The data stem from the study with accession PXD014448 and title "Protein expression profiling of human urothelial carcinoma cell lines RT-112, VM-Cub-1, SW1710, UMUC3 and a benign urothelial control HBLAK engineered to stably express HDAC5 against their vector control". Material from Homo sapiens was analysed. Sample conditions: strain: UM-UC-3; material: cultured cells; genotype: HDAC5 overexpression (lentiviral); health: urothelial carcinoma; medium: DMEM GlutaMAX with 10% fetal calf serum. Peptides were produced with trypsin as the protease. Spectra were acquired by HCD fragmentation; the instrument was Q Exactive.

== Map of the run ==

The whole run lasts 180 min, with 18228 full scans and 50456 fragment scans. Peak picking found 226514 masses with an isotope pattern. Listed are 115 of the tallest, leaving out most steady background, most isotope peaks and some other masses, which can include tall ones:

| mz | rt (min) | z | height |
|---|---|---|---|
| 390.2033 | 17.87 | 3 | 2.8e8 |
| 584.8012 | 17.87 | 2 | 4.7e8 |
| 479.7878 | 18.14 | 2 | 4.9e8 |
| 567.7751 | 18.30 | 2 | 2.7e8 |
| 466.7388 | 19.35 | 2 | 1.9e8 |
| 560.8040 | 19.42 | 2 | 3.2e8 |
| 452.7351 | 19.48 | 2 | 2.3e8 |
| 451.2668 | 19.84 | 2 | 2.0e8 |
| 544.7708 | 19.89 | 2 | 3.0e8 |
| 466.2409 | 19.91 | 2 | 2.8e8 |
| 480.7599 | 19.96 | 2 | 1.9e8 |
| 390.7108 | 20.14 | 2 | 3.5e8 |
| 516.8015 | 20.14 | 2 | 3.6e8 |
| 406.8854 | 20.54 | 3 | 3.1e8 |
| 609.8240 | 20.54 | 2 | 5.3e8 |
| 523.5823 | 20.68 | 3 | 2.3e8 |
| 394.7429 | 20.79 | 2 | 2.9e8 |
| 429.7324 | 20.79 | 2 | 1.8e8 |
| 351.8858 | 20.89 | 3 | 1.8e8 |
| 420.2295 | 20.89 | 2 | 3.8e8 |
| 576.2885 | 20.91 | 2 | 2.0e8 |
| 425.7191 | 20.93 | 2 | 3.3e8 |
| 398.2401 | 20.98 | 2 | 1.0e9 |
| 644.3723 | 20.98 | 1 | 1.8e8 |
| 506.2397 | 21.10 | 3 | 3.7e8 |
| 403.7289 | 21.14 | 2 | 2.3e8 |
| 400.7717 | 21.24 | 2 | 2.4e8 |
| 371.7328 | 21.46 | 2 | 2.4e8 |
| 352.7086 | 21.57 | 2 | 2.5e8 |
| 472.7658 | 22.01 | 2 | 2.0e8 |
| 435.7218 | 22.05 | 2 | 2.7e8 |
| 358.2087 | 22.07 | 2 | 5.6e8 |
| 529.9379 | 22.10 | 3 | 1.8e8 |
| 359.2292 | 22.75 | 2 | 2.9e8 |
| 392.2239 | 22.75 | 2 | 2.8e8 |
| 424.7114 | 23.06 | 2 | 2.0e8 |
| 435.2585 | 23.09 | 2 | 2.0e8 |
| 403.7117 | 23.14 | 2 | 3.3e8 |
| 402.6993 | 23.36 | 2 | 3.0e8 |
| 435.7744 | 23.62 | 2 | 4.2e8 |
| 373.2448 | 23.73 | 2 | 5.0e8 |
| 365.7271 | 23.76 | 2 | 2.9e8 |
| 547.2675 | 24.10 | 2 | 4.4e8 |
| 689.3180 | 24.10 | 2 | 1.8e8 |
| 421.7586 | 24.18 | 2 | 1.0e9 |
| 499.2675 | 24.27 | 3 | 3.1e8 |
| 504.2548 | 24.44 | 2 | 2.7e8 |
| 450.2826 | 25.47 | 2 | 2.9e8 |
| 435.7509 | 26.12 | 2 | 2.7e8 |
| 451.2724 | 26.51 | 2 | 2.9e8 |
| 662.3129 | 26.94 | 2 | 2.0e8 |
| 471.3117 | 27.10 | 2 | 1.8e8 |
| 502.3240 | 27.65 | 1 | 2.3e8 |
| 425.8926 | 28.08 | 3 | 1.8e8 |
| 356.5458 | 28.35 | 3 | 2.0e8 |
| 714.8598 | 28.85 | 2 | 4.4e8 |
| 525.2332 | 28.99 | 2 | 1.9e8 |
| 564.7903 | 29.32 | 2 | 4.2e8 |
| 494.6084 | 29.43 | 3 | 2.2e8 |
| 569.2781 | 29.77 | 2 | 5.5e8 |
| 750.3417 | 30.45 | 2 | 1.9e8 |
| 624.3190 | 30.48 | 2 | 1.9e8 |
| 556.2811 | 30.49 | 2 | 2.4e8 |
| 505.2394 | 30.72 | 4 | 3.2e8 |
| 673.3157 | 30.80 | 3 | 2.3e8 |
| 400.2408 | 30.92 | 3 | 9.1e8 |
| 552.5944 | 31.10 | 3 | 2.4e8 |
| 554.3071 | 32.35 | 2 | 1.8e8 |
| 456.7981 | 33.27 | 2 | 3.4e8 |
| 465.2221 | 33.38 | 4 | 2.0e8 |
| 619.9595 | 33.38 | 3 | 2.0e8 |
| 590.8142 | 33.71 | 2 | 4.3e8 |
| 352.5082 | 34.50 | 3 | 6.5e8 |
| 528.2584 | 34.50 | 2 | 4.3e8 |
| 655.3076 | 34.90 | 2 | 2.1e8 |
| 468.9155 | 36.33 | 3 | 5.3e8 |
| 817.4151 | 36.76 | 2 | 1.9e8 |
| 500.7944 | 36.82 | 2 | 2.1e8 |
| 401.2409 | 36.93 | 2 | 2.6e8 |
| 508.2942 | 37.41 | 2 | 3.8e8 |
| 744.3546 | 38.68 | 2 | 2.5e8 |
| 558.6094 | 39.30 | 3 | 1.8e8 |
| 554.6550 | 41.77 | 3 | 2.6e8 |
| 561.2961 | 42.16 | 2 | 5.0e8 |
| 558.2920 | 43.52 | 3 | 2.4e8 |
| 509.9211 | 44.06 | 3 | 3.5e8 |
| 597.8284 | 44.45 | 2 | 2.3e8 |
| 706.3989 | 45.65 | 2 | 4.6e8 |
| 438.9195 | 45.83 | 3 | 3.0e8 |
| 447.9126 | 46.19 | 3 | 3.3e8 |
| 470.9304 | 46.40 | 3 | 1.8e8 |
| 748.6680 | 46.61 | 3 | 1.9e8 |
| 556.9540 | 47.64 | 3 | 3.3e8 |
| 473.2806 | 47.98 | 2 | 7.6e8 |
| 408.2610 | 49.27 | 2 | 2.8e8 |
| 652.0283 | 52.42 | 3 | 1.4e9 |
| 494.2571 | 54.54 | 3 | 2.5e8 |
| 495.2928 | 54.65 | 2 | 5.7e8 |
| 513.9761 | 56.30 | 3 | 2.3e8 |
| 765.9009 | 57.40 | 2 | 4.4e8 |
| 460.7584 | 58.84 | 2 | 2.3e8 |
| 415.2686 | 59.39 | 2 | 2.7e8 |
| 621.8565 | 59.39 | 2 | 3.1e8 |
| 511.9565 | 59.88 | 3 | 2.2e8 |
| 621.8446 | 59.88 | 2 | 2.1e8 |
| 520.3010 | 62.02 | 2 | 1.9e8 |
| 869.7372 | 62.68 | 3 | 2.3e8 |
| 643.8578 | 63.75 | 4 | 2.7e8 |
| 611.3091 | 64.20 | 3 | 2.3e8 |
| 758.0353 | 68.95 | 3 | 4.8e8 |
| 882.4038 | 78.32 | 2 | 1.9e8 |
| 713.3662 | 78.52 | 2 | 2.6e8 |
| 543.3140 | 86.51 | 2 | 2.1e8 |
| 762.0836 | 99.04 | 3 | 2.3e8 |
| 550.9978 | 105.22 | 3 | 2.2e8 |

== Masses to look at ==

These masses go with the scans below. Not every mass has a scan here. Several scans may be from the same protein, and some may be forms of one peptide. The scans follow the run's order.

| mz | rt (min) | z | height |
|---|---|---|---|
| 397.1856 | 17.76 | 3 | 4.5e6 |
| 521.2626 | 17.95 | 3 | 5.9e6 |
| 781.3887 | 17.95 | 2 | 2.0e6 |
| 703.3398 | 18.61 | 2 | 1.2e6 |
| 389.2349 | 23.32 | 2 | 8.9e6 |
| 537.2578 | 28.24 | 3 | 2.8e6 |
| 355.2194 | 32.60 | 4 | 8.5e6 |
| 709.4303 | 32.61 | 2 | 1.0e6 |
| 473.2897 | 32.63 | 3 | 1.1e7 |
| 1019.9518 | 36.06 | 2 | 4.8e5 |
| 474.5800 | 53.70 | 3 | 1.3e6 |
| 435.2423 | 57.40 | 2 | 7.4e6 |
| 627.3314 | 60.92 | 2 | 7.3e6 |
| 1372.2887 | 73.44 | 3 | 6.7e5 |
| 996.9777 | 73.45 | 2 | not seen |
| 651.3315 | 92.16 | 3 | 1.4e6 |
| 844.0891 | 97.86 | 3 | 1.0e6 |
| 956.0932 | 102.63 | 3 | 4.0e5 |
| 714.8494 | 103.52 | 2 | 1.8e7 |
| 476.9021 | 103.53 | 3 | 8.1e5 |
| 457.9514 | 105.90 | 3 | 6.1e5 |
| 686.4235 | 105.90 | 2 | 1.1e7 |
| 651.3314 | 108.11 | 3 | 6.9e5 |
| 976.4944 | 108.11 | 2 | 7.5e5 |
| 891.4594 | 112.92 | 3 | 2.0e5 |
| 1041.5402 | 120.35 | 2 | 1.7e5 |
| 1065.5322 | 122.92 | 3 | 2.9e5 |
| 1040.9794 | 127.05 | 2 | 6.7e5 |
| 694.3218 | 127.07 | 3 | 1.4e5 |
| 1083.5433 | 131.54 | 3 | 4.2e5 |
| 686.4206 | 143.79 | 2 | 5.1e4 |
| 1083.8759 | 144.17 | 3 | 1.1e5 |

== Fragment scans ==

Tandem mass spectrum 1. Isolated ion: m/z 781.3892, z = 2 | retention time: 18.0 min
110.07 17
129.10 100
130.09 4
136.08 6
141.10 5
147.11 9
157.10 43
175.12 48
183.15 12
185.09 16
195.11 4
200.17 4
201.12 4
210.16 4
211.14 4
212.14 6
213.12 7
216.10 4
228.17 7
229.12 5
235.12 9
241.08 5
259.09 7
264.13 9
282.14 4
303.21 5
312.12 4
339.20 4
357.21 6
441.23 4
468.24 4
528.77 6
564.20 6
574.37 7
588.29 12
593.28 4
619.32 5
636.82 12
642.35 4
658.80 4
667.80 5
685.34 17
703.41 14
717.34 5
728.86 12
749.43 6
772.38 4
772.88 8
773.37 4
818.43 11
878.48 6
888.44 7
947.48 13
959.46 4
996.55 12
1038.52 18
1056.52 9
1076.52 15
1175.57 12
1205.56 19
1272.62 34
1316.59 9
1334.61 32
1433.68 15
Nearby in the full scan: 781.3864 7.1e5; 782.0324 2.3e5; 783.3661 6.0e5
Top candidate: KVEEEEDESALKR
Confidence in the match: 0.99
Matched peaks:
175.12 y1+
200.17 a2+
210.16 b2-H2O+
211.14 b2-NH3+
228.17 b2+
303.21 y2+
339.20 b3-H2O+
357.21 b3+
468.24 b4-H2O+
574.37 y5+
658.80 y11-H2O++
667.80 y11++
685.34 b12-H2O++
703.41 y6+
717.34 y12++
772.38 precursor-H2O++
772.88 precursor-NH3++
818.43 y7+
947.48 y8+
1076.52 y9+
1205.56 y10+
1316.59 y11-H2O+
1334.61 y11+
1433.68 y12+

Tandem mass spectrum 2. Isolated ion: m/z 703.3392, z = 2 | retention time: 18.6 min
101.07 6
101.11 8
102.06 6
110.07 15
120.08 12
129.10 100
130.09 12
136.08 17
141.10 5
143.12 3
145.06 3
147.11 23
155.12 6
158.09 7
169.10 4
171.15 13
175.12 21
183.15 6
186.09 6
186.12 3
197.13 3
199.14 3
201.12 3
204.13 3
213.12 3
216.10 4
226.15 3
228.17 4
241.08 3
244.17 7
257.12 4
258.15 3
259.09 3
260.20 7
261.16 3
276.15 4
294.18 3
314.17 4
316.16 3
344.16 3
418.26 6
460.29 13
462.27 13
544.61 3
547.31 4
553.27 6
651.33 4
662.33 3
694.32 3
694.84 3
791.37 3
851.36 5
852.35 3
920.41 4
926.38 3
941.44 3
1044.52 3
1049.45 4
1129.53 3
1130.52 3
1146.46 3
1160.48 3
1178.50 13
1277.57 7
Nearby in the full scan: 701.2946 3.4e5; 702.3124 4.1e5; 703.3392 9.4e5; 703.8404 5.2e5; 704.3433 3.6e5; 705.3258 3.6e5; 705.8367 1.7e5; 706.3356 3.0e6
Relative to scan 1, the neutral mass is about 156.10 Da lighter. Recurring here: scan 1's b2+. Moved by the same mass: that scan's y2+ to 147.11 (y1+ here), y5+ to 418.26 (y4+ here), y6+ to 547.31 (y5+ here), y7+ to 662.33 (y6+ here), y8+ to 791.37 (y7+ here).
Top candidate: KVEEEEDESALK
Confidence in the match: 0.99
Matched peaks:
101.11 a1+
102.06 imm E
129.10 y1-H2O+
130.09 y1-NH3+
147.11 y1+
228.17 b2+
260.20 y2+
418.26 y4+
547.31 y5+
662.33 y6+
694.32 precursor-H2O++
791.37 y7+
920.41 y8+
1049.45 y9+
1146.46 b10+
1160.48 y10-H2O+
1178.50 y10+
1277.57 y11+

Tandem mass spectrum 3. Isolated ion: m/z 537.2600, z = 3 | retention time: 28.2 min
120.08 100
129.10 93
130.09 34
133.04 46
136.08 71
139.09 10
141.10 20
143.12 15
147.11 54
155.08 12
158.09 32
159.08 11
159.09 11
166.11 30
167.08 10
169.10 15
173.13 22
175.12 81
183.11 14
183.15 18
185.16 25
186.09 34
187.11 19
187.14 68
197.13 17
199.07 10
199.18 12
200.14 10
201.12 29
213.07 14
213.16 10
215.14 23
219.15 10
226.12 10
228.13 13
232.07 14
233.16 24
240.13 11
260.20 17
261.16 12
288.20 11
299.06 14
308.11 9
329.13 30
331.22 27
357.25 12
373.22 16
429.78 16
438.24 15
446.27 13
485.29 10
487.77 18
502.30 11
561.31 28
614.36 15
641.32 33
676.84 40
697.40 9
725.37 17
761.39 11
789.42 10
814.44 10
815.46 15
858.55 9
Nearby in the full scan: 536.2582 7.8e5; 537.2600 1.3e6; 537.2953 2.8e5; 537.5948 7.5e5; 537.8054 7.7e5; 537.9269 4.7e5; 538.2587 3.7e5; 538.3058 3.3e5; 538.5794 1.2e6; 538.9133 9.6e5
Top candidate: C(cam)PAC(cam)FVGTITGDRR
Confidence in the match: 0.99
Matched peaks:
120.08 imm F
133.04 a1+
158.09 y1-NH3+
166.11 y2++
175.12 y1+
329.13 b3+
331.22 y2+
438.24 y8++
487.77 y9++
561.31 y10++
641.32 y11++
676.84 y12++
725.37 y13++

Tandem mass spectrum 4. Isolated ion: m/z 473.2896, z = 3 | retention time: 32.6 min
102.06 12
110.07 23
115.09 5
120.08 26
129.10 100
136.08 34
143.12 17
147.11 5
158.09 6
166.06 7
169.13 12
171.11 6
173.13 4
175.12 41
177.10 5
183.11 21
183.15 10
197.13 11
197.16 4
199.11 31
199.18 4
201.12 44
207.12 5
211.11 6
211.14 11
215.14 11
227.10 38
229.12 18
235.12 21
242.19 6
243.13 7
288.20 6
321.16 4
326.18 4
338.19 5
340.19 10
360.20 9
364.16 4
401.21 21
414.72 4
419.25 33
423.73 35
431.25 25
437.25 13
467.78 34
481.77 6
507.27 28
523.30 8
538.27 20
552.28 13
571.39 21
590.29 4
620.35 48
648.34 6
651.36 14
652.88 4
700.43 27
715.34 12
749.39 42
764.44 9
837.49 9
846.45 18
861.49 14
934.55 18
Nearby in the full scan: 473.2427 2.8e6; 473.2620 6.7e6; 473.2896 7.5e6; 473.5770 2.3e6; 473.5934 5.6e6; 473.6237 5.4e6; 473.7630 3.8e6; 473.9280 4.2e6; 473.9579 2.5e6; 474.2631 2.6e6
Top candidate: LKLEPHEGLLLR
Confidence in the match: 0.99
Matched peaks:
102.06 imm E
110.07 imm H
158.09 y1-NH3+
169.13 b3-H2O++
175.12 y1+
242.19 b2+
288.20 y2+
340.19 internal LEP
364.16 internal EPH
419.25 y7++
467.78 y8++
523.30 y9-H2O++
571.39 y5+
652.88 y11++
700.43 y6+
837.49 y7+
934.55 y8+

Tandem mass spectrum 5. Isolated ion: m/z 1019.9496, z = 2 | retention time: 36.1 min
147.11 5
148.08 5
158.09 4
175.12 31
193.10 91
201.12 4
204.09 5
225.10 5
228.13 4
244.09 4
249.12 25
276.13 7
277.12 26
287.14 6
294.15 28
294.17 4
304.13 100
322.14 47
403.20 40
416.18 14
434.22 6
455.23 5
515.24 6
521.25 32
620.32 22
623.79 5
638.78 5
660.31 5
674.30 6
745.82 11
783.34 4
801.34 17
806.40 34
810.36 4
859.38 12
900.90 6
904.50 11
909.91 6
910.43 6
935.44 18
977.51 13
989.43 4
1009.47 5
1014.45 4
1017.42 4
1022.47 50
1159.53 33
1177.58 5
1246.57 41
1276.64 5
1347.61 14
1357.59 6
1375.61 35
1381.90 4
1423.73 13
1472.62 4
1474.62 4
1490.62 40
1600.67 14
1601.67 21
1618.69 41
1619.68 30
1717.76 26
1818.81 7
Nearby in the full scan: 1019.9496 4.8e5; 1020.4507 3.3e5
Top candidate: (cam)-YTVQDESHSEWVSC(cam)VR
Confidence in the match: 0.85
Other contenders: other, 0.15
Matched peaks:
158.09 y1-NH3+
175.12 y1+
193.10 a1+
201.12 internal TV
225.10 internal SH
228.13 internal VQ
244.09 internal QD
294.15 a2+
304.13 b2-H2O+
322.14 b2+
403.20 b3-H2O+
434.22 y3+
521.25 y4+
620.32 y5+
623.79 y10++
745.82 y12++
801.34 y13-NH3++
806.40 y6+
859.38 y14++
900.90 y15-H2O++
909.91 y15++
935.44 y7+
989.43 a8+
1017.42 b8+
1022.47 y8+
1159.53 y9+
1246.57 y10+
1357.59 y11-H2O+
1375.61 y11+
1472.62 y12-H2O+
1490.62 y12+
1600.67 y13-H2O+
1601.67 y13-NH3+
1618.69 y13+
1717.76 y14+
1818.81 y15+

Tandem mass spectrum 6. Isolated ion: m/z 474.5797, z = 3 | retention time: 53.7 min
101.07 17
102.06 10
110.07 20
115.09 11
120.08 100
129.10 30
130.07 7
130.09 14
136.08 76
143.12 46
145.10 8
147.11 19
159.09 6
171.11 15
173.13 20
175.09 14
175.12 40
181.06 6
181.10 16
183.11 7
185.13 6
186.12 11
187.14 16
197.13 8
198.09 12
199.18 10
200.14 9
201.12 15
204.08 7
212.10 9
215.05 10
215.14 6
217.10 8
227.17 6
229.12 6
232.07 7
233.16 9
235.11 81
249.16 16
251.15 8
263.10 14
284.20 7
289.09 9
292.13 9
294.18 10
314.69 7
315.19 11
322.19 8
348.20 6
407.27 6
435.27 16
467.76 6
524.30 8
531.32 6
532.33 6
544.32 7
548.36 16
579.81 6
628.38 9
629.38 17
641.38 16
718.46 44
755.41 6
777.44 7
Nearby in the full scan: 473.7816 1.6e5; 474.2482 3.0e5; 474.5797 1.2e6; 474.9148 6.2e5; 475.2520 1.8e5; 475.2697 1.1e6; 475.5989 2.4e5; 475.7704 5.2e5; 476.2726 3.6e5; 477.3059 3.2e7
Top candidate: DFIYQNPHIFK
Confidence in the match: 0.99
Matched peaks:
101.07 imm Q
110.07 imm H
120.08 imm F
129.10 y1-H2O+
130.09 y1-NH3+
136.08 imm Y
147.11 y1+
235.11 a2+
263.10 b2+
294.18 y2+
348.20 internal PHI
407.27 y3+
544.32 y4+
641.38 y5+
755.41 y6+

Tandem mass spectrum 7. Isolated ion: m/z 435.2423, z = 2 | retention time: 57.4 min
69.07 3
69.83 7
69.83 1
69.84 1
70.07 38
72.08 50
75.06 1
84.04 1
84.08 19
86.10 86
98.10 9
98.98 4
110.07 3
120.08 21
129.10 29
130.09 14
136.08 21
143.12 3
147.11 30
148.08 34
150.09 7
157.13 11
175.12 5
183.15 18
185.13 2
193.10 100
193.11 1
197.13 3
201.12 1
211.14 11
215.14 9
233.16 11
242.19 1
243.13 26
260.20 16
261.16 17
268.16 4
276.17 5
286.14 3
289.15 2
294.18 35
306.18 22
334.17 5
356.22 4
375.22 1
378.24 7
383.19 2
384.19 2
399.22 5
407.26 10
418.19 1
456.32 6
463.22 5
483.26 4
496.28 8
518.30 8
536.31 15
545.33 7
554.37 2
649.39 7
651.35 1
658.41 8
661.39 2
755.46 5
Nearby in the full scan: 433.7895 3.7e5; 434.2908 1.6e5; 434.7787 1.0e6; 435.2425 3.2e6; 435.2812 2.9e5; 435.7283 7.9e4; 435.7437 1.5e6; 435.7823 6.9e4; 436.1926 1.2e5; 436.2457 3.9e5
Top candidate: YLGEFLK
Confidence in the match: 0.85
Other contenders: other, 0.15
Matched peaks:
84.04 imm E-H2O
84.08 imm K-NH3
86.10 imm L/I
120.08 imm F
129.10 y1-H2O+
130.09 y1-NH3+
136.08 imm Y
147.11 y1+
242.19 y2-H2O+
260.20 y2+
306.18 a3+
334.17 b3+
407.26 y3+
463.22 b4+
518.30 y4-H2O+
536.31 y4+

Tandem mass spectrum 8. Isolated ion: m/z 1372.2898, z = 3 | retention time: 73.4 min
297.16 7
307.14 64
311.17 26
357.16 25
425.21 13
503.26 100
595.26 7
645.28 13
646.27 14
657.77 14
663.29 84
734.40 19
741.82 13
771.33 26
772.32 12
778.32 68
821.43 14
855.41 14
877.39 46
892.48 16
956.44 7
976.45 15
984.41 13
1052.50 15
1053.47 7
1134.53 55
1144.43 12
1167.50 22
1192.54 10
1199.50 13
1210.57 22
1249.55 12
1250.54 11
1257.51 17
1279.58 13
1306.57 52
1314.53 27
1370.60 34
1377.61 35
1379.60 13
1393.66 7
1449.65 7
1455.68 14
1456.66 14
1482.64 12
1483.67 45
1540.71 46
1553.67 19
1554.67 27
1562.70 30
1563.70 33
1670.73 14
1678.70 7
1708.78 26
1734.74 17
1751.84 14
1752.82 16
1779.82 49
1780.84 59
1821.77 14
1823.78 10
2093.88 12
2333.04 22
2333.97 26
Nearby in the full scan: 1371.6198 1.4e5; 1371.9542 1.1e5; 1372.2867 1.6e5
Top candidate: MSQGDSNPAAIPHAAEDIQGDDRWM(ox)SQHNRFVLDC(cam)K with an M+2 precursor
Confidence in the match: 0.35
Other contenders: M(ox)SQGDSNPAAIPHAAEDIQGDDRWMSQHNRFVLDC(cam)K with an M+2 precursor, 0.10; other, 0.55
Matched peaks for the first candidate:
307.14 y2+
645.28 b13-NH3++
1053.47 b21++
1306.57 b13+
1377.61 b14+

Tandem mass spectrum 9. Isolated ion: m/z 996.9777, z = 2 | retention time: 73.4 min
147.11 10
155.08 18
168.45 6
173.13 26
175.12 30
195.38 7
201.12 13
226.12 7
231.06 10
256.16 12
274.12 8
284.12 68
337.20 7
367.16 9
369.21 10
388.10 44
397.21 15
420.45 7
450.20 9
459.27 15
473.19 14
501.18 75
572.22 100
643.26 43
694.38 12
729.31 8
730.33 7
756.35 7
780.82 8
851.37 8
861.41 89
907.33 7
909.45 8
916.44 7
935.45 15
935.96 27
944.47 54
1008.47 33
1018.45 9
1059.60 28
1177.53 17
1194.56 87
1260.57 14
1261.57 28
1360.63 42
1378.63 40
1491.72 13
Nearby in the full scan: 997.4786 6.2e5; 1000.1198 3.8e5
Top candidate: no peptide assigned

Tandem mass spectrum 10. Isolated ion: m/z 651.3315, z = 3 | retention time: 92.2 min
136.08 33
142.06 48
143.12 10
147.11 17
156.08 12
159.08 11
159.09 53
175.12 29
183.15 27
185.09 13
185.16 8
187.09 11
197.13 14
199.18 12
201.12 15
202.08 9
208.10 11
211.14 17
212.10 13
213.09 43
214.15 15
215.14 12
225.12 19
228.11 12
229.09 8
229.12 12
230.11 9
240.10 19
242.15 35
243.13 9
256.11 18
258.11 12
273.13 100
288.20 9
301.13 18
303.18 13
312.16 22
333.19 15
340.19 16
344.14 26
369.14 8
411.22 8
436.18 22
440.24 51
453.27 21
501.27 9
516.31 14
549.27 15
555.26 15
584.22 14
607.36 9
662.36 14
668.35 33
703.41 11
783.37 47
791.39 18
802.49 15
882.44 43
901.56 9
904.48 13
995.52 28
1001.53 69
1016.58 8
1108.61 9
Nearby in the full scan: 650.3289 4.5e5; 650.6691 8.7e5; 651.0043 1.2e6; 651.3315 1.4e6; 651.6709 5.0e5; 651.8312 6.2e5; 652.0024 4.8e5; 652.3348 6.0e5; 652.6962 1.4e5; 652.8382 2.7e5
Top candidate: LEEELDDLLVDLDHQR
Confidence in the match: 0.90
Matched peaks:
175.12 y1+
215.14 a2+
225.12 b2-H2O+
243.13 b2+
303.18 y2+
344.14 internal LDD
440.24 y3+
555.26 y4+
668.35 y5+
783.37 y6+
882.44 y7+
995.52 y8+
1108.61 y9+

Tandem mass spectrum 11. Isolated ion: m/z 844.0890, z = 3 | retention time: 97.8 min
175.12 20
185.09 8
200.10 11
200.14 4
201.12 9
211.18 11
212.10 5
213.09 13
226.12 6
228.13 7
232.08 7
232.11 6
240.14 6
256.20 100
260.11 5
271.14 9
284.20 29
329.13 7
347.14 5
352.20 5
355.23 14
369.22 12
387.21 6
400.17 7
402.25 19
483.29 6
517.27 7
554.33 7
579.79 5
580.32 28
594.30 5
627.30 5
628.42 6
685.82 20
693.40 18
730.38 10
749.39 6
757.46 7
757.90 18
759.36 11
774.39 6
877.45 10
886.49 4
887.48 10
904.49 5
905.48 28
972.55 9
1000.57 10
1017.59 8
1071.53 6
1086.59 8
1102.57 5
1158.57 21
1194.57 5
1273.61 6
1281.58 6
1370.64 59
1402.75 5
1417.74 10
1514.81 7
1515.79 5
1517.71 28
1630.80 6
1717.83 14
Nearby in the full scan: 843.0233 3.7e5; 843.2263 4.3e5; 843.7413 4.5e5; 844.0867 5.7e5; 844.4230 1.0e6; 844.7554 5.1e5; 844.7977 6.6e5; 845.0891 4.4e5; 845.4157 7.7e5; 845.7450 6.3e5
Top candidate: (cam)-LIAQAC(cam)VSIFPDSGHFNVDNIR
Confidence in the match: 0.70
Other contenders: other, 0.30
Matched peaks:
175.12 y1+
185.09 internal PD-CO
200.10 internal AQ
200.14 internal NI-CO
201.12 internal SI
213.09 internal PD
228.13 internal NI
232.08 internal AC(cam)
232.11 internal C(cam)V-CO
256.20 a2+
260.11 internal C(cam)V
271.14 internal AQA
284.20 b2+
329.13 internal C(cam)VS-H2O
347.14 internal C(cam)VS
355.23 b3+
402.25 y3+
483.29 b4+
517.27 y4+
554.33 b5+
579.79 y10++
685.82 y12++
730.38 y6+
759.36 y13++
877.45 y7+
1071.53 y9+
1158.57 y10+
1370.64 y12+
1517.71 y13+
1630.80 y14+
1717.83 y15+

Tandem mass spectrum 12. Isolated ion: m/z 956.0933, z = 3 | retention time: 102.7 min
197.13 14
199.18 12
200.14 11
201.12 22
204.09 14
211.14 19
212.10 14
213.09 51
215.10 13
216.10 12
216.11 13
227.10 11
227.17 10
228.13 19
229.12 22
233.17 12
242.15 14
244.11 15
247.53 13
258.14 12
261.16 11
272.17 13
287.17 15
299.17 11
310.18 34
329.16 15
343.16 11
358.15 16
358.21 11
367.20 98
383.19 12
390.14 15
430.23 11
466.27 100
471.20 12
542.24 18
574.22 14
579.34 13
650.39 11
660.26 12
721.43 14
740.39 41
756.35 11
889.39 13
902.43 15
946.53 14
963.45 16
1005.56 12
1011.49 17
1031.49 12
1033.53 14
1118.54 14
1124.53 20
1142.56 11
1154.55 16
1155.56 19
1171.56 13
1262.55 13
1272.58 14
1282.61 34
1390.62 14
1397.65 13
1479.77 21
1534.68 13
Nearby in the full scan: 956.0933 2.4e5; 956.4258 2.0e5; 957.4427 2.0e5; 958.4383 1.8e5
Top candidate: MAGWNAYIDNLM(ox)ADGTC(cam)QDAAIVGYK with an M+2 precursor
Confidence in the match: 0.55
Other contenders: M(ox)AGWN(deam)AYIDNLMADGTC(cam)QDAAIVGYK with an M+1 precursor, 0.10; M(ox)AGWNAYIDNLMADGTC(cam)QDAAIVGYK with an M+2 precursor, 0.10; M(ox)AGWNAYIDN(deam)LMADGTC(cam)QDAAIVGYK with an M+1 precursor, 0.10
Matched peaks for the first candidate:
310.18 y2+
358.15 internal GWN
367.20 y3+
466.27 y4+
579.34 y5+
650.39 y6+
721.43 y7+
889.39 b8-H2O+
1124.53 y10+
1282.61 y12+
1397.65 y13+

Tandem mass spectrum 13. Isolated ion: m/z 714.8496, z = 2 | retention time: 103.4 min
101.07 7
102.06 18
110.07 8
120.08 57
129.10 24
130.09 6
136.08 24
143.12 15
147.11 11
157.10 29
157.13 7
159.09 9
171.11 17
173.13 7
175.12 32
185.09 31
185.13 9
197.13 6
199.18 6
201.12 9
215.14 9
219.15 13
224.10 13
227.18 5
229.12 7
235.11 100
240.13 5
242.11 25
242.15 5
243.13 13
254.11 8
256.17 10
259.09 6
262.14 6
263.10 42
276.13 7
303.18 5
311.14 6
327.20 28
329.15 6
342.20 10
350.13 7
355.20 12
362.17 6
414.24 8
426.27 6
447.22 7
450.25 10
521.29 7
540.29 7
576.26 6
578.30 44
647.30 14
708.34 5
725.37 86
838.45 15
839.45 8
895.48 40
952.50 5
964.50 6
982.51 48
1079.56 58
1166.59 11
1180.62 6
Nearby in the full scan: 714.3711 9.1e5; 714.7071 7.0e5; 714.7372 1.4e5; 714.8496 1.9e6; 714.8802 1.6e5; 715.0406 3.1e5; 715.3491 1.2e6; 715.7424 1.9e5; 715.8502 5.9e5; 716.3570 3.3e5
Top candidate: DFSPSGIFGAFQR
Confidence in the match: 0.99
Matched peaks:
101.07 imm Q
120.08 imm F
143.12 internal GI-CO
157.10 internal SP-CO
171.11 internal GI
175.12 y1+
185.09 internal SP
224.10 internal PSG-H2O
235.11 a2+
242.11 internal PSG
263.10 b2+
276.13 internal FQ
303.18 y2+
329.15 internal SPSG
350.13 b3+
355.20 internal PSGI
450.25 y3+
521.29 y4+
540.29 y10++
578.30 y5+
725.37 y6+
838.45 y7+
895.48 y8+
964.50 y9-H2O+
982.51 y9+
1079.56 y10+
1166.59 y11+

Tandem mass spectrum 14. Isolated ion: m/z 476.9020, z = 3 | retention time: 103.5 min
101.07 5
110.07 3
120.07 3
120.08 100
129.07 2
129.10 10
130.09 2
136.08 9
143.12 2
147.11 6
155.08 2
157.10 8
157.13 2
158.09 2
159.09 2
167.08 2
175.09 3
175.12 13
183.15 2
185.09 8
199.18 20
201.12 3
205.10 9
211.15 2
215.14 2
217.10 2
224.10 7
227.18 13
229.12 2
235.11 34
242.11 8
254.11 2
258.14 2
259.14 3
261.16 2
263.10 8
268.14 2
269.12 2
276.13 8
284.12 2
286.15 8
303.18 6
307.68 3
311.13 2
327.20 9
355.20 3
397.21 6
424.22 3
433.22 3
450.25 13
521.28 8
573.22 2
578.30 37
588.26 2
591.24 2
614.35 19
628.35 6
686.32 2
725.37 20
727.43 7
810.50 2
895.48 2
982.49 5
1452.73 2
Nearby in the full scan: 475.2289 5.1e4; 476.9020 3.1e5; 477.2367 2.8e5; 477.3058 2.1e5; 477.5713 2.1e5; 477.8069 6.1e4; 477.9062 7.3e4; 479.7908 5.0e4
Same neutral mass as scan 13, at another charge and at about the same time. Recurring here: scan 13's b2+, y1+, y2+, y3+, y4+, y5+, y6+ and y8+.
Top candidate: DFSPSGIFGAFQR
Confidence in the match: 0.99
Matched peaks:
101.07 imm Q
120.08 imm F
129.07 internal GA
157.10 internal SP-CO
158.09 y1-NH3+
167.08 internal SP-H2O
175.12 y1+
185.09 internal SP
205.10 internal FG
224.10 internal PSG-H2O
235.11 a2+
242.11 internal PSG
258.14 internal SGI
261.16 internal IF
263.10 b2+
276.13 internal FQ
286.15 y2-NH3+
303.18 y2+
355.20 internal PSGI
433.22 y3-NH3+
450.25 y3+
521.28 y4+
573.22 b6-H2O+
578.30 y5+
591.24 b6+
686.32 b7-H2O+
725.37 y6+
895.48 y8+

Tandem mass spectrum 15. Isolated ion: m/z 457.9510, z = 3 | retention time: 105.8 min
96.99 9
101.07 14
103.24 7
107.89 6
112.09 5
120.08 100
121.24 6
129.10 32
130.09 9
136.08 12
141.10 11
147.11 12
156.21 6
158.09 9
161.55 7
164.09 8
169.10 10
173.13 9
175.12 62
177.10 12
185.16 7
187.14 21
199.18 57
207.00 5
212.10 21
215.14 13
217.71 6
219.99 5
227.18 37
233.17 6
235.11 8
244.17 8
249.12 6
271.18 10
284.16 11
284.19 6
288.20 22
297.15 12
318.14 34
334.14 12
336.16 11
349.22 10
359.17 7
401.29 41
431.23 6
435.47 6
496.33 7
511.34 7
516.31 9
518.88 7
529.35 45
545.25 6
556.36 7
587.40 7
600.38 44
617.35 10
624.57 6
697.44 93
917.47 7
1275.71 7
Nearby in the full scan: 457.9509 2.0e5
Top candidate: LLTSFLPAQLLR
Confidence in the match: 0.99
Matched peaks:
101.07 imm Q
112.09 imm R-NH3
120.08 imm F
141.10 internal PA-CO
158.09 y1-NH3+
169.10 internal PA
175.12 y1+
187.14 internal LT-CO
199.18 a2+
215.14 internal LT
227.18 b2+
235.11 internal SF
271.18 y2-NH3+
288.20 y2+
297.15 internal PAQ
318.14 internal TSF-H2O
336.16 internal TSF
349.22 y6++
401.29 y3+
511.34 y4-H2O+
529.35 y4+
600.38 y5+
697.44 y6+

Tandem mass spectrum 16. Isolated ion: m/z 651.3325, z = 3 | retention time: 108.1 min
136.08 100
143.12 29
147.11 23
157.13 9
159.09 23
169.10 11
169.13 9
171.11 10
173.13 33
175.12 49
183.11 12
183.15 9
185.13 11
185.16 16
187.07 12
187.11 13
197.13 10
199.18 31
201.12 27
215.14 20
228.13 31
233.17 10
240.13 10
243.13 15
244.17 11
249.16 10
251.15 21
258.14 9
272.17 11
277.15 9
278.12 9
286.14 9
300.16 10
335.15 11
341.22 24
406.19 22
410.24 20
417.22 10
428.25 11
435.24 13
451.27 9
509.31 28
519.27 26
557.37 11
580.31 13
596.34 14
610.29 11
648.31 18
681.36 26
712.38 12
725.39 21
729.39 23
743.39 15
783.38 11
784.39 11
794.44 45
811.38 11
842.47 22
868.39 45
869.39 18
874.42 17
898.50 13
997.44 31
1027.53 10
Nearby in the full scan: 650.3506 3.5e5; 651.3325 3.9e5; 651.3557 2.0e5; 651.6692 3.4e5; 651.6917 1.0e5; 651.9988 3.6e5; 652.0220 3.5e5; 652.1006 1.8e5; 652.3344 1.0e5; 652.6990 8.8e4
Top candidate: (cam)-IGLSVSEVIEGYEIAC(cam)R
Confidence in the match: 0.90
Matched peaks:
136.08 imm Y
143.12 a1+
157.13 internal IA-CO
169.10 internal SV-H2O
171.11 b1+
173.13 internal LS-CO
175.12 y1+
183.11 internal LS-H2O
185.13 internal IA
187.07 internal EG
187.11 internal SV
201.12 internal LS
215.14 internal IE-CO
228.13 b2+
240.13 internal GLS-H2O
243.13 internal IE
258.14 internal GLS
300.16 internal IEG
335.15 y2+
341.22 b3+
406.19 y3+
410.24 b4-H2O+
428.25 b4+
509.31 b5-H2O+
519.27 y4+
596.34 b6-H2O+
648.31 y5+
725.39 b7-H2O+
743.39 b7+
811.38 y6+
868.39 y7+
997.44 y8+

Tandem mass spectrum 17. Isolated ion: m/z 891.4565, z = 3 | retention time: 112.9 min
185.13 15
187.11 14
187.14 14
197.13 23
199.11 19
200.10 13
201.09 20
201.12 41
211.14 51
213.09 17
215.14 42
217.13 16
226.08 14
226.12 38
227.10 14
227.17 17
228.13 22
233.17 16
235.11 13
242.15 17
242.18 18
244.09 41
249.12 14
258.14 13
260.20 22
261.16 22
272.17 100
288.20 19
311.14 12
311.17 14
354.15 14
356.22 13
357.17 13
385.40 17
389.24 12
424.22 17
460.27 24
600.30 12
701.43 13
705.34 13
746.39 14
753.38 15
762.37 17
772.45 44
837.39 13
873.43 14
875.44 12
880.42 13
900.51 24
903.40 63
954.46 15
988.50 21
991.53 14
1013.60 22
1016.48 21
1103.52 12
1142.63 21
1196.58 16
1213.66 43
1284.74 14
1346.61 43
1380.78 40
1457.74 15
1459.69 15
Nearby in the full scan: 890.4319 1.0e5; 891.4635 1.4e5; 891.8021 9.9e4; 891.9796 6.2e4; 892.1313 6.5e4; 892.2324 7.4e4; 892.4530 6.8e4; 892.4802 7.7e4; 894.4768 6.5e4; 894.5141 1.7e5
Top candidate: (cam)-KLEGDSTDLSDQIAELQAQIAELK
Confidence in the match: 0.55
Other contenders: K(cam)LEGDSTDLSDQIAELQAQIAELK, 0.15; other, 0.30
Matched peaks for the first candidate:
242.18 y2-H2O+
260.20 y2+
357.17 internal DQI
389.24 y3+
460.27 y4+
600.30 b5+
701.43 y6+
772.45 y7+
900.51 y8+
903.40 b8+
1013.60 y9+
1016.48 b9+
1103.52 b10+
1142.63 y10+
1213.66 y11+
1346.61 b12+
1459.69 b13+

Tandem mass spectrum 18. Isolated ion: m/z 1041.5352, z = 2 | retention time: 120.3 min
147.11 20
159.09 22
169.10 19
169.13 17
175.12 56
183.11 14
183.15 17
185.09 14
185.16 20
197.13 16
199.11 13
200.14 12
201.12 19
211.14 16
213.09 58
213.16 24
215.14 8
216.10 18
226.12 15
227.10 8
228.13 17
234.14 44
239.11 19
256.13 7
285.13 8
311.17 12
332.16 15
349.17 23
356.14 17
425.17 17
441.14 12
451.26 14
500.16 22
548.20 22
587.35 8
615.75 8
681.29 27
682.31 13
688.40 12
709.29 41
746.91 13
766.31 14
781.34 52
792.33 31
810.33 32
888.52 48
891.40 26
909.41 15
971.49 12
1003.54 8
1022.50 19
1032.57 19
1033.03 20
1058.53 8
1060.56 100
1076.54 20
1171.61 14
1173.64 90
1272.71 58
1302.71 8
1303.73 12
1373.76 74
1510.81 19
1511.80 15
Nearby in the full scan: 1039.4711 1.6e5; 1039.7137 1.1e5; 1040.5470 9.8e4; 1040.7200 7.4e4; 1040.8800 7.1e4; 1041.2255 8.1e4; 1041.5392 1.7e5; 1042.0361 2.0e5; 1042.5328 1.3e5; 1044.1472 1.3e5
Top candidate: (pyro)-QTPDFHTVIGDTVTGLLER
Confidence in the match: 0.99
Matched peaks:
175.12 y1+
183.11 internal TV-H2O
185.09 a2+
185.16 internal VI-CO
199.11 internal TP
201.12 internal TV
213.09 b2+
213.16 internal VI
239.11 internal HT
285.13 internal FH
425.17 b4+
451.26 internal HTVI
587.35 y5+
688.40 y6+
709.29 b6+
746.91 y14-H2O++
792.33 b7-H2O+
810.33 b7+
888.52 y8+
891.40 b8-H2O+
909.41 b8+
1003.54 y9+
1022.50 b9+
1033.03 precursor-NH3++
1060.56 y10+
1173.64 y11+
1272.71 y12+
1373.76 y13+
1510.81 y14+

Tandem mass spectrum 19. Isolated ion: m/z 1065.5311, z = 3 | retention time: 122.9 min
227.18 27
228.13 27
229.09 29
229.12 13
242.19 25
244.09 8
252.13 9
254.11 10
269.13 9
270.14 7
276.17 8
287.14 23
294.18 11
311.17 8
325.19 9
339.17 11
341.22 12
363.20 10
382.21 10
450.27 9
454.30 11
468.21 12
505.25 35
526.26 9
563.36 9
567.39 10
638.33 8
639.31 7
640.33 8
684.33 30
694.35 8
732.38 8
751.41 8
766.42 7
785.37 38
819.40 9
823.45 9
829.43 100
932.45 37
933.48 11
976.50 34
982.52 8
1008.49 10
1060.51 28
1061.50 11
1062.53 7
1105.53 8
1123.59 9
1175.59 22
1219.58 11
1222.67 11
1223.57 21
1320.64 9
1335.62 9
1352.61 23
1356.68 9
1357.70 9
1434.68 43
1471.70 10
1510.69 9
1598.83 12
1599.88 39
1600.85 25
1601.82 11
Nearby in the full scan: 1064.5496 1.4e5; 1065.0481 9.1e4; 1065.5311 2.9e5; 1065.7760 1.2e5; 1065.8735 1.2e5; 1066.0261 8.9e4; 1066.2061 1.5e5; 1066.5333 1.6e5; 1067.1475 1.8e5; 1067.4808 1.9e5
Top candidate: LLVQLPLSLVYNSEDSAEYQFTGTYSTR
Confidence in the match: 0.90
Matched peaks:
227.18 b2+
276.17 y2+
341.22 internal LVQ
363.20 y3+
454.30 b4+
526.26 y4+
567.39 b5+
684.33 y6+
785.37 y7+
932.45 y8+
1060.51 y9+
1223.57 y10+
1352.61 y11+
1510.69 y13+

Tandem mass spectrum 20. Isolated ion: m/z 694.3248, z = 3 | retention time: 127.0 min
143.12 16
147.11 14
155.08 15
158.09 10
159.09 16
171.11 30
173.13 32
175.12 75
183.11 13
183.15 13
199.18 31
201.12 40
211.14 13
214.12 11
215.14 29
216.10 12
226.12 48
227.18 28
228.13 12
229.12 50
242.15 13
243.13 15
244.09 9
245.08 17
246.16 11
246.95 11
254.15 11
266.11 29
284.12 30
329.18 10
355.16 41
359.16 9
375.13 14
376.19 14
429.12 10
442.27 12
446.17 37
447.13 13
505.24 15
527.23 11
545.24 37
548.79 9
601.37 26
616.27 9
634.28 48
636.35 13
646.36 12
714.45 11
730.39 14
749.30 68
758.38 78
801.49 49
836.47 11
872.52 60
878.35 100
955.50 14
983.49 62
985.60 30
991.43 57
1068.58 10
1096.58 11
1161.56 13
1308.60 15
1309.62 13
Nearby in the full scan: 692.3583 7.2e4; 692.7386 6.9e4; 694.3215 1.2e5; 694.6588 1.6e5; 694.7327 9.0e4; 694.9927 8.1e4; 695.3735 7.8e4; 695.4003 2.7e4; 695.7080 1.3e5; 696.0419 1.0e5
Top candidate: (ac)-ATC(cam)AVEVFGLLEDEENSR
Confidence in the match: 0.99
Matched peaks:
158.09 y1-NH3+
175.12 y1+
359.16 y3-NH3+
375.13 b3+
376.19 y3+
446.17 b4+
505.24 y4+
527.23 b5-H2O+
545.24 b5+
616.27 y5-H2O+
634.28 y5+
749.30 y6+
878.35 y7+
991.43 y8+
1308.60 y11+

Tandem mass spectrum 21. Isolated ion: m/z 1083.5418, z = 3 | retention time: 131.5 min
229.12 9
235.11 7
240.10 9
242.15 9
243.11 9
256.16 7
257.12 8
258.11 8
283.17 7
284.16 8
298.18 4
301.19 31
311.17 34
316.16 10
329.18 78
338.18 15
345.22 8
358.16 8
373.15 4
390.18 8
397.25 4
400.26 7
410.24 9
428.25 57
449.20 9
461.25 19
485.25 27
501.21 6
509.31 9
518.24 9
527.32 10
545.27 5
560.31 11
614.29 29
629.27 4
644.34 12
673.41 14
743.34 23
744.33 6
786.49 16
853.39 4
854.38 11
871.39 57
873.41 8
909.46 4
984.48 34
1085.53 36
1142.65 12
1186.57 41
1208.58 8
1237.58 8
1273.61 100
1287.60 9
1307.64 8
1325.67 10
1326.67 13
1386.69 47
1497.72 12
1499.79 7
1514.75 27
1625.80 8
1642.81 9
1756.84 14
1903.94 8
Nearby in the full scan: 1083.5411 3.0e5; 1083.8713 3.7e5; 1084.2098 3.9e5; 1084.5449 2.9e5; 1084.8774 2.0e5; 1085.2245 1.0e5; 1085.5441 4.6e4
Top candidate: NTLVVSFVDLEQFNQQLSTTIQEEFYR
Confidence in the match: 0.99
Matched peaks:
229.12 internal DL
235.11 internal SF
240.10 internal EQ-H2O
242.15 internal QL
243.11 internal NQ
257.12 internal QQ
258.11 internal EQ
301.19 a3+
311.17 b3-H2O+
329.18 b3+
338.18 y2+
358.16 internal DLE
390.18 internal QFN
400.26 a4+
410.24 b4-H2O+
428.25 b4+
449.20 internal SFVD
485.25 y3+
509.31 b5-H2O+
518.24 internal QFNQ
527.32 b5+
614.29 y4+
743.34 y5+
853.39 y6-H2O+
854.38 y6-NH3+
871.39 y6+
984.48 y7+
1085.53 y8+
1186.57 y9+
1273.61 y10+
1386.69 y11+
1497.72 y12-NH3+
1514.75 y12+
1642.81 y13+
1756.84 y14+
1903.94 y15+

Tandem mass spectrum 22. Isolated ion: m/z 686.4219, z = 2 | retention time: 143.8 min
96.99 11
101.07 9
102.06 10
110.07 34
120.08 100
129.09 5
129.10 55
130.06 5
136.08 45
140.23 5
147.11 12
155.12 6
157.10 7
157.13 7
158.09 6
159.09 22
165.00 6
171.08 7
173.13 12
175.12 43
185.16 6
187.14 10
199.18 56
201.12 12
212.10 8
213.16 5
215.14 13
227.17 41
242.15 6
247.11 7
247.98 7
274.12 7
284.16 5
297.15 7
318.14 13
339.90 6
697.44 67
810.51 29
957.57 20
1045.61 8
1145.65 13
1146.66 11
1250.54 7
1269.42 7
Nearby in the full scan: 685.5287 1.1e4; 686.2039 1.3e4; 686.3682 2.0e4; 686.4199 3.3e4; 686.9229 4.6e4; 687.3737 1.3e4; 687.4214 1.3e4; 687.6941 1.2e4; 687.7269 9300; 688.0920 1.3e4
Same neutral mass as scan 15, at another charge, but 38 min later. The peaks in common include that scan's b2+, y1+ and y6+.
Top candidate: LLTSFLPAQLLR
Confidence in the match: 0.90
Matched peaks:
101.07 imm Q
120.08 imm F
158.09 y1-NH3+
175.12 y1+
187.14 internal LT-CO
199.18 a2+
215.14 internal LT
227.17 b2+
242.15 internal QL
297.15 internal PAQ
697.44 y6+
810.51 y7+
957.57 y8+
1145.65 y10+

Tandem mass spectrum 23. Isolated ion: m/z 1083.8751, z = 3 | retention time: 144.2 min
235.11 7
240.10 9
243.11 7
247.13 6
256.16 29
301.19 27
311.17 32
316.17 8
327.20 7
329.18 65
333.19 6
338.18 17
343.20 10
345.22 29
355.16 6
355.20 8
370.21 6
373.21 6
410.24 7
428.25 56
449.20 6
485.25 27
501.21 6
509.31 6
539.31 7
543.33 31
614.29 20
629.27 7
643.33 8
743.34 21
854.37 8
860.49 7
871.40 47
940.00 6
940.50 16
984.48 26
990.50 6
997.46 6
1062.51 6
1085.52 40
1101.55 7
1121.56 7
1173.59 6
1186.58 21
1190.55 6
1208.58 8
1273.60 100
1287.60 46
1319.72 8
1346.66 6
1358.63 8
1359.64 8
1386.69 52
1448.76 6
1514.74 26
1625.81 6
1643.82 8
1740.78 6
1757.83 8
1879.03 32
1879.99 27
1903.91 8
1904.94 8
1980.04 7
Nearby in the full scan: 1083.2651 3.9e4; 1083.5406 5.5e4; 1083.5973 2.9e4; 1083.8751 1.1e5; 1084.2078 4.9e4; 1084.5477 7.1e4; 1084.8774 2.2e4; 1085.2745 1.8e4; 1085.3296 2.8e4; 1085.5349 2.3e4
Top candidate: NTLVVSFVDLEQFNQQLSTTIQEEFYR with an M+1 precursor
Confidence in the match: 0.55
Other contenders: NTLVVSFVDLEQFN(deam)QQLSTTIQEEFYR, 0.20; NTLVVSFVDLEQ(deam)FNQQLSTTIQEEFYR, 0.05; NTLVVSFVDLEQFNQ(deam)QLSTTIQEEFYR, 0.05
Matched peaks for the first candidate:
235.11 internal SF
243.11 internal NQ
301.19 a3+
311.17 b3-H2O+
329.18 b3+
338.18 y2+
343.20 internal TIQ
370.21 internal QQL
410.24 b4-H2O+
428.25 b4+
449.20 internal SFVD
485.25 y3+
509.31 b5-H2O+
614.29 y4+
743.34 y5+
854.37 y6-NH3+
860.49 b8+
871.40 y6+
984.48 y7+
1085.52 y8+
1186.58 y9+
1273.60 y10+
1386.69 y11+
1514.74 y12+
1903.91 y15+

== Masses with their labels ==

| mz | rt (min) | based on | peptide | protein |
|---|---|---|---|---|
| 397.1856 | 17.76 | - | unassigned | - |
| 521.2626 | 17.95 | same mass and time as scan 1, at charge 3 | KVEEEEDESALKR | MCM6 |
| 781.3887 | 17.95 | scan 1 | KVEEEEDESALKR | MCM6 |
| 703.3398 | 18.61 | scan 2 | KVEEEEDESALK | MCM6 |
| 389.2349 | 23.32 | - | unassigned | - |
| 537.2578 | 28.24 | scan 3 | C(cam)PAC(cam)FVGTITGDRR | PFAS |
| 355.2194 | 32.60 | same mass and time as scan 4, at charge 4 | LKLEPHEGLLLR | SLC3A2 |
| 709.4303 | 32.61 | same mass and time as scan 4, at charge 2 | LKLEPHEGLLLR | SLC3A2 |
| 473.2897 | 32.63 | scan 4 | LKLEPHEGLLLR | SLC3A2 |
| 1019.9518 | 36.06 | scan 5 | (cam)-YTVQDESHSEWVSC(cam)VR | RACK1 |
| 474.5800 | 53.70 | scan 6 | DFIYQNPHIFK | PRMT3 |
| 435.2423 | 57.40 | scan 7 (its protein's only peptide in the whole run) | YLGEFLK | HECA (rests on one peptide) |
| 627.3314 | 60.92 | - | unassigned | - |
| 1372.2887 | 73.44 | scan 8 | MSQGDSNPAAIPHAAEDIQGDDRWM(ox)SQHNRFVLDC(cam)K with an M+2 precursor (only a guess) | PAFAH1B2, if the peptide is right |
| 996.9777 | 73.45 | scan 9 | unassigned | - |
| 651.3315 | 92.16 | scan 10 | LEEELDDLLVDLDHQR | MYH9 (or a close relative) |
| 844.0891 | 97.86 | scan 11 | (cam)-LIAQAC(cam)VSIFPDSGHFNVDNIR (uncertain) | CCT8, if the peptide is right |
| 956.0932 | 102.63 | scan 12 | MAGWNAYIDNLM(ox)ADGTC(cam)QDAAIVGYK with an M+2 precursor (modification uncertain) | PFN1 |
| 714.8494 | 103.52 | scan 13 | DFSPSGIFGAFQR | ATP5MF |
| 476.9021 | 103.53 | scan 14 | DFSPSGIFGAFQR | ATP5MF |
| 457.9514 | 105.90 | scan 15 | LLTSFLPAQLLR | SLC3A2 |
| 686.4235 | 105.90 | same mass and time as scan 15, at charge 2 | LLTSFLPAQLLR | SLC3A2 |
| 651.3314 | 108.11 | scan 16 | (cam)-IGLSVSEVIEGYEIAC(cam)R | CCT8 |
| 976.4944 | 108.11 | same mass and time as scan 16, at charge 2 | (cam)-IGLSVSEVIEGYEIAC(cam)R | CCT8 |
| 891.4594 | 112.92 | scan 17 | (cam)-KLEGDSTDLSDQIAELQAQIAELK (uncertain) | MYH9, if the peptide is right |
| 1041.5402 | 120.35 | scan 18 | (pyro)-QTPDFHTVIGDTVTGLLER | NOL11 |
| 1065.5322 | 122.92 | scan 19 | LLVQLPLSLVYNSEDSAEYQFTGTYSTR | ANAPC4 |
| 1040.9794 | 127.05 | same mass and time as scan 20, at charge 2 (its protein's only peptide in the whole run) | (ac)-ATC(cam)AVEVFGLLEDEENSR | NEDD4 (rests on one peptide) |
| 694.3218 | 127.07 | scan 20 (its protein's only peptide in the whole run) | (ac)-ATC(cam)AVEVFGLLEDEENSR | NEDD4 (rests on one peptide) |
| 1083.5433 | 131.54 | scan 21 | NTLVVSFVDLEQFNQQLSTTIQEEFYR | MCM6 |
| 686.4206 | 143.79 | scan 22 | LLTSFLPAQLLR | SLC3A2 |
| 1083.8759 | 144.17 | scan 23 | NTLVVSFVDLEQFNQQLSTTIQEEFYR with an M+1 precursor (modification uncertain) | MCM6 |

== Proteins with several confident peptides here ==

- Scans 1, 2, 21 and 23: 3 peptides of DNA replication licensing factor MCM6 (MCM6, Q14566). These scans cover residues 59-85 and 733-745 of its 821 residues.
- Scans 4, 15 and 22: 2 peptides of Amino acid transporter heavy chain SLC3A2 (SLC3A2, P08195). These scans cover residues 440-451 and 614-625 of its 630 residues.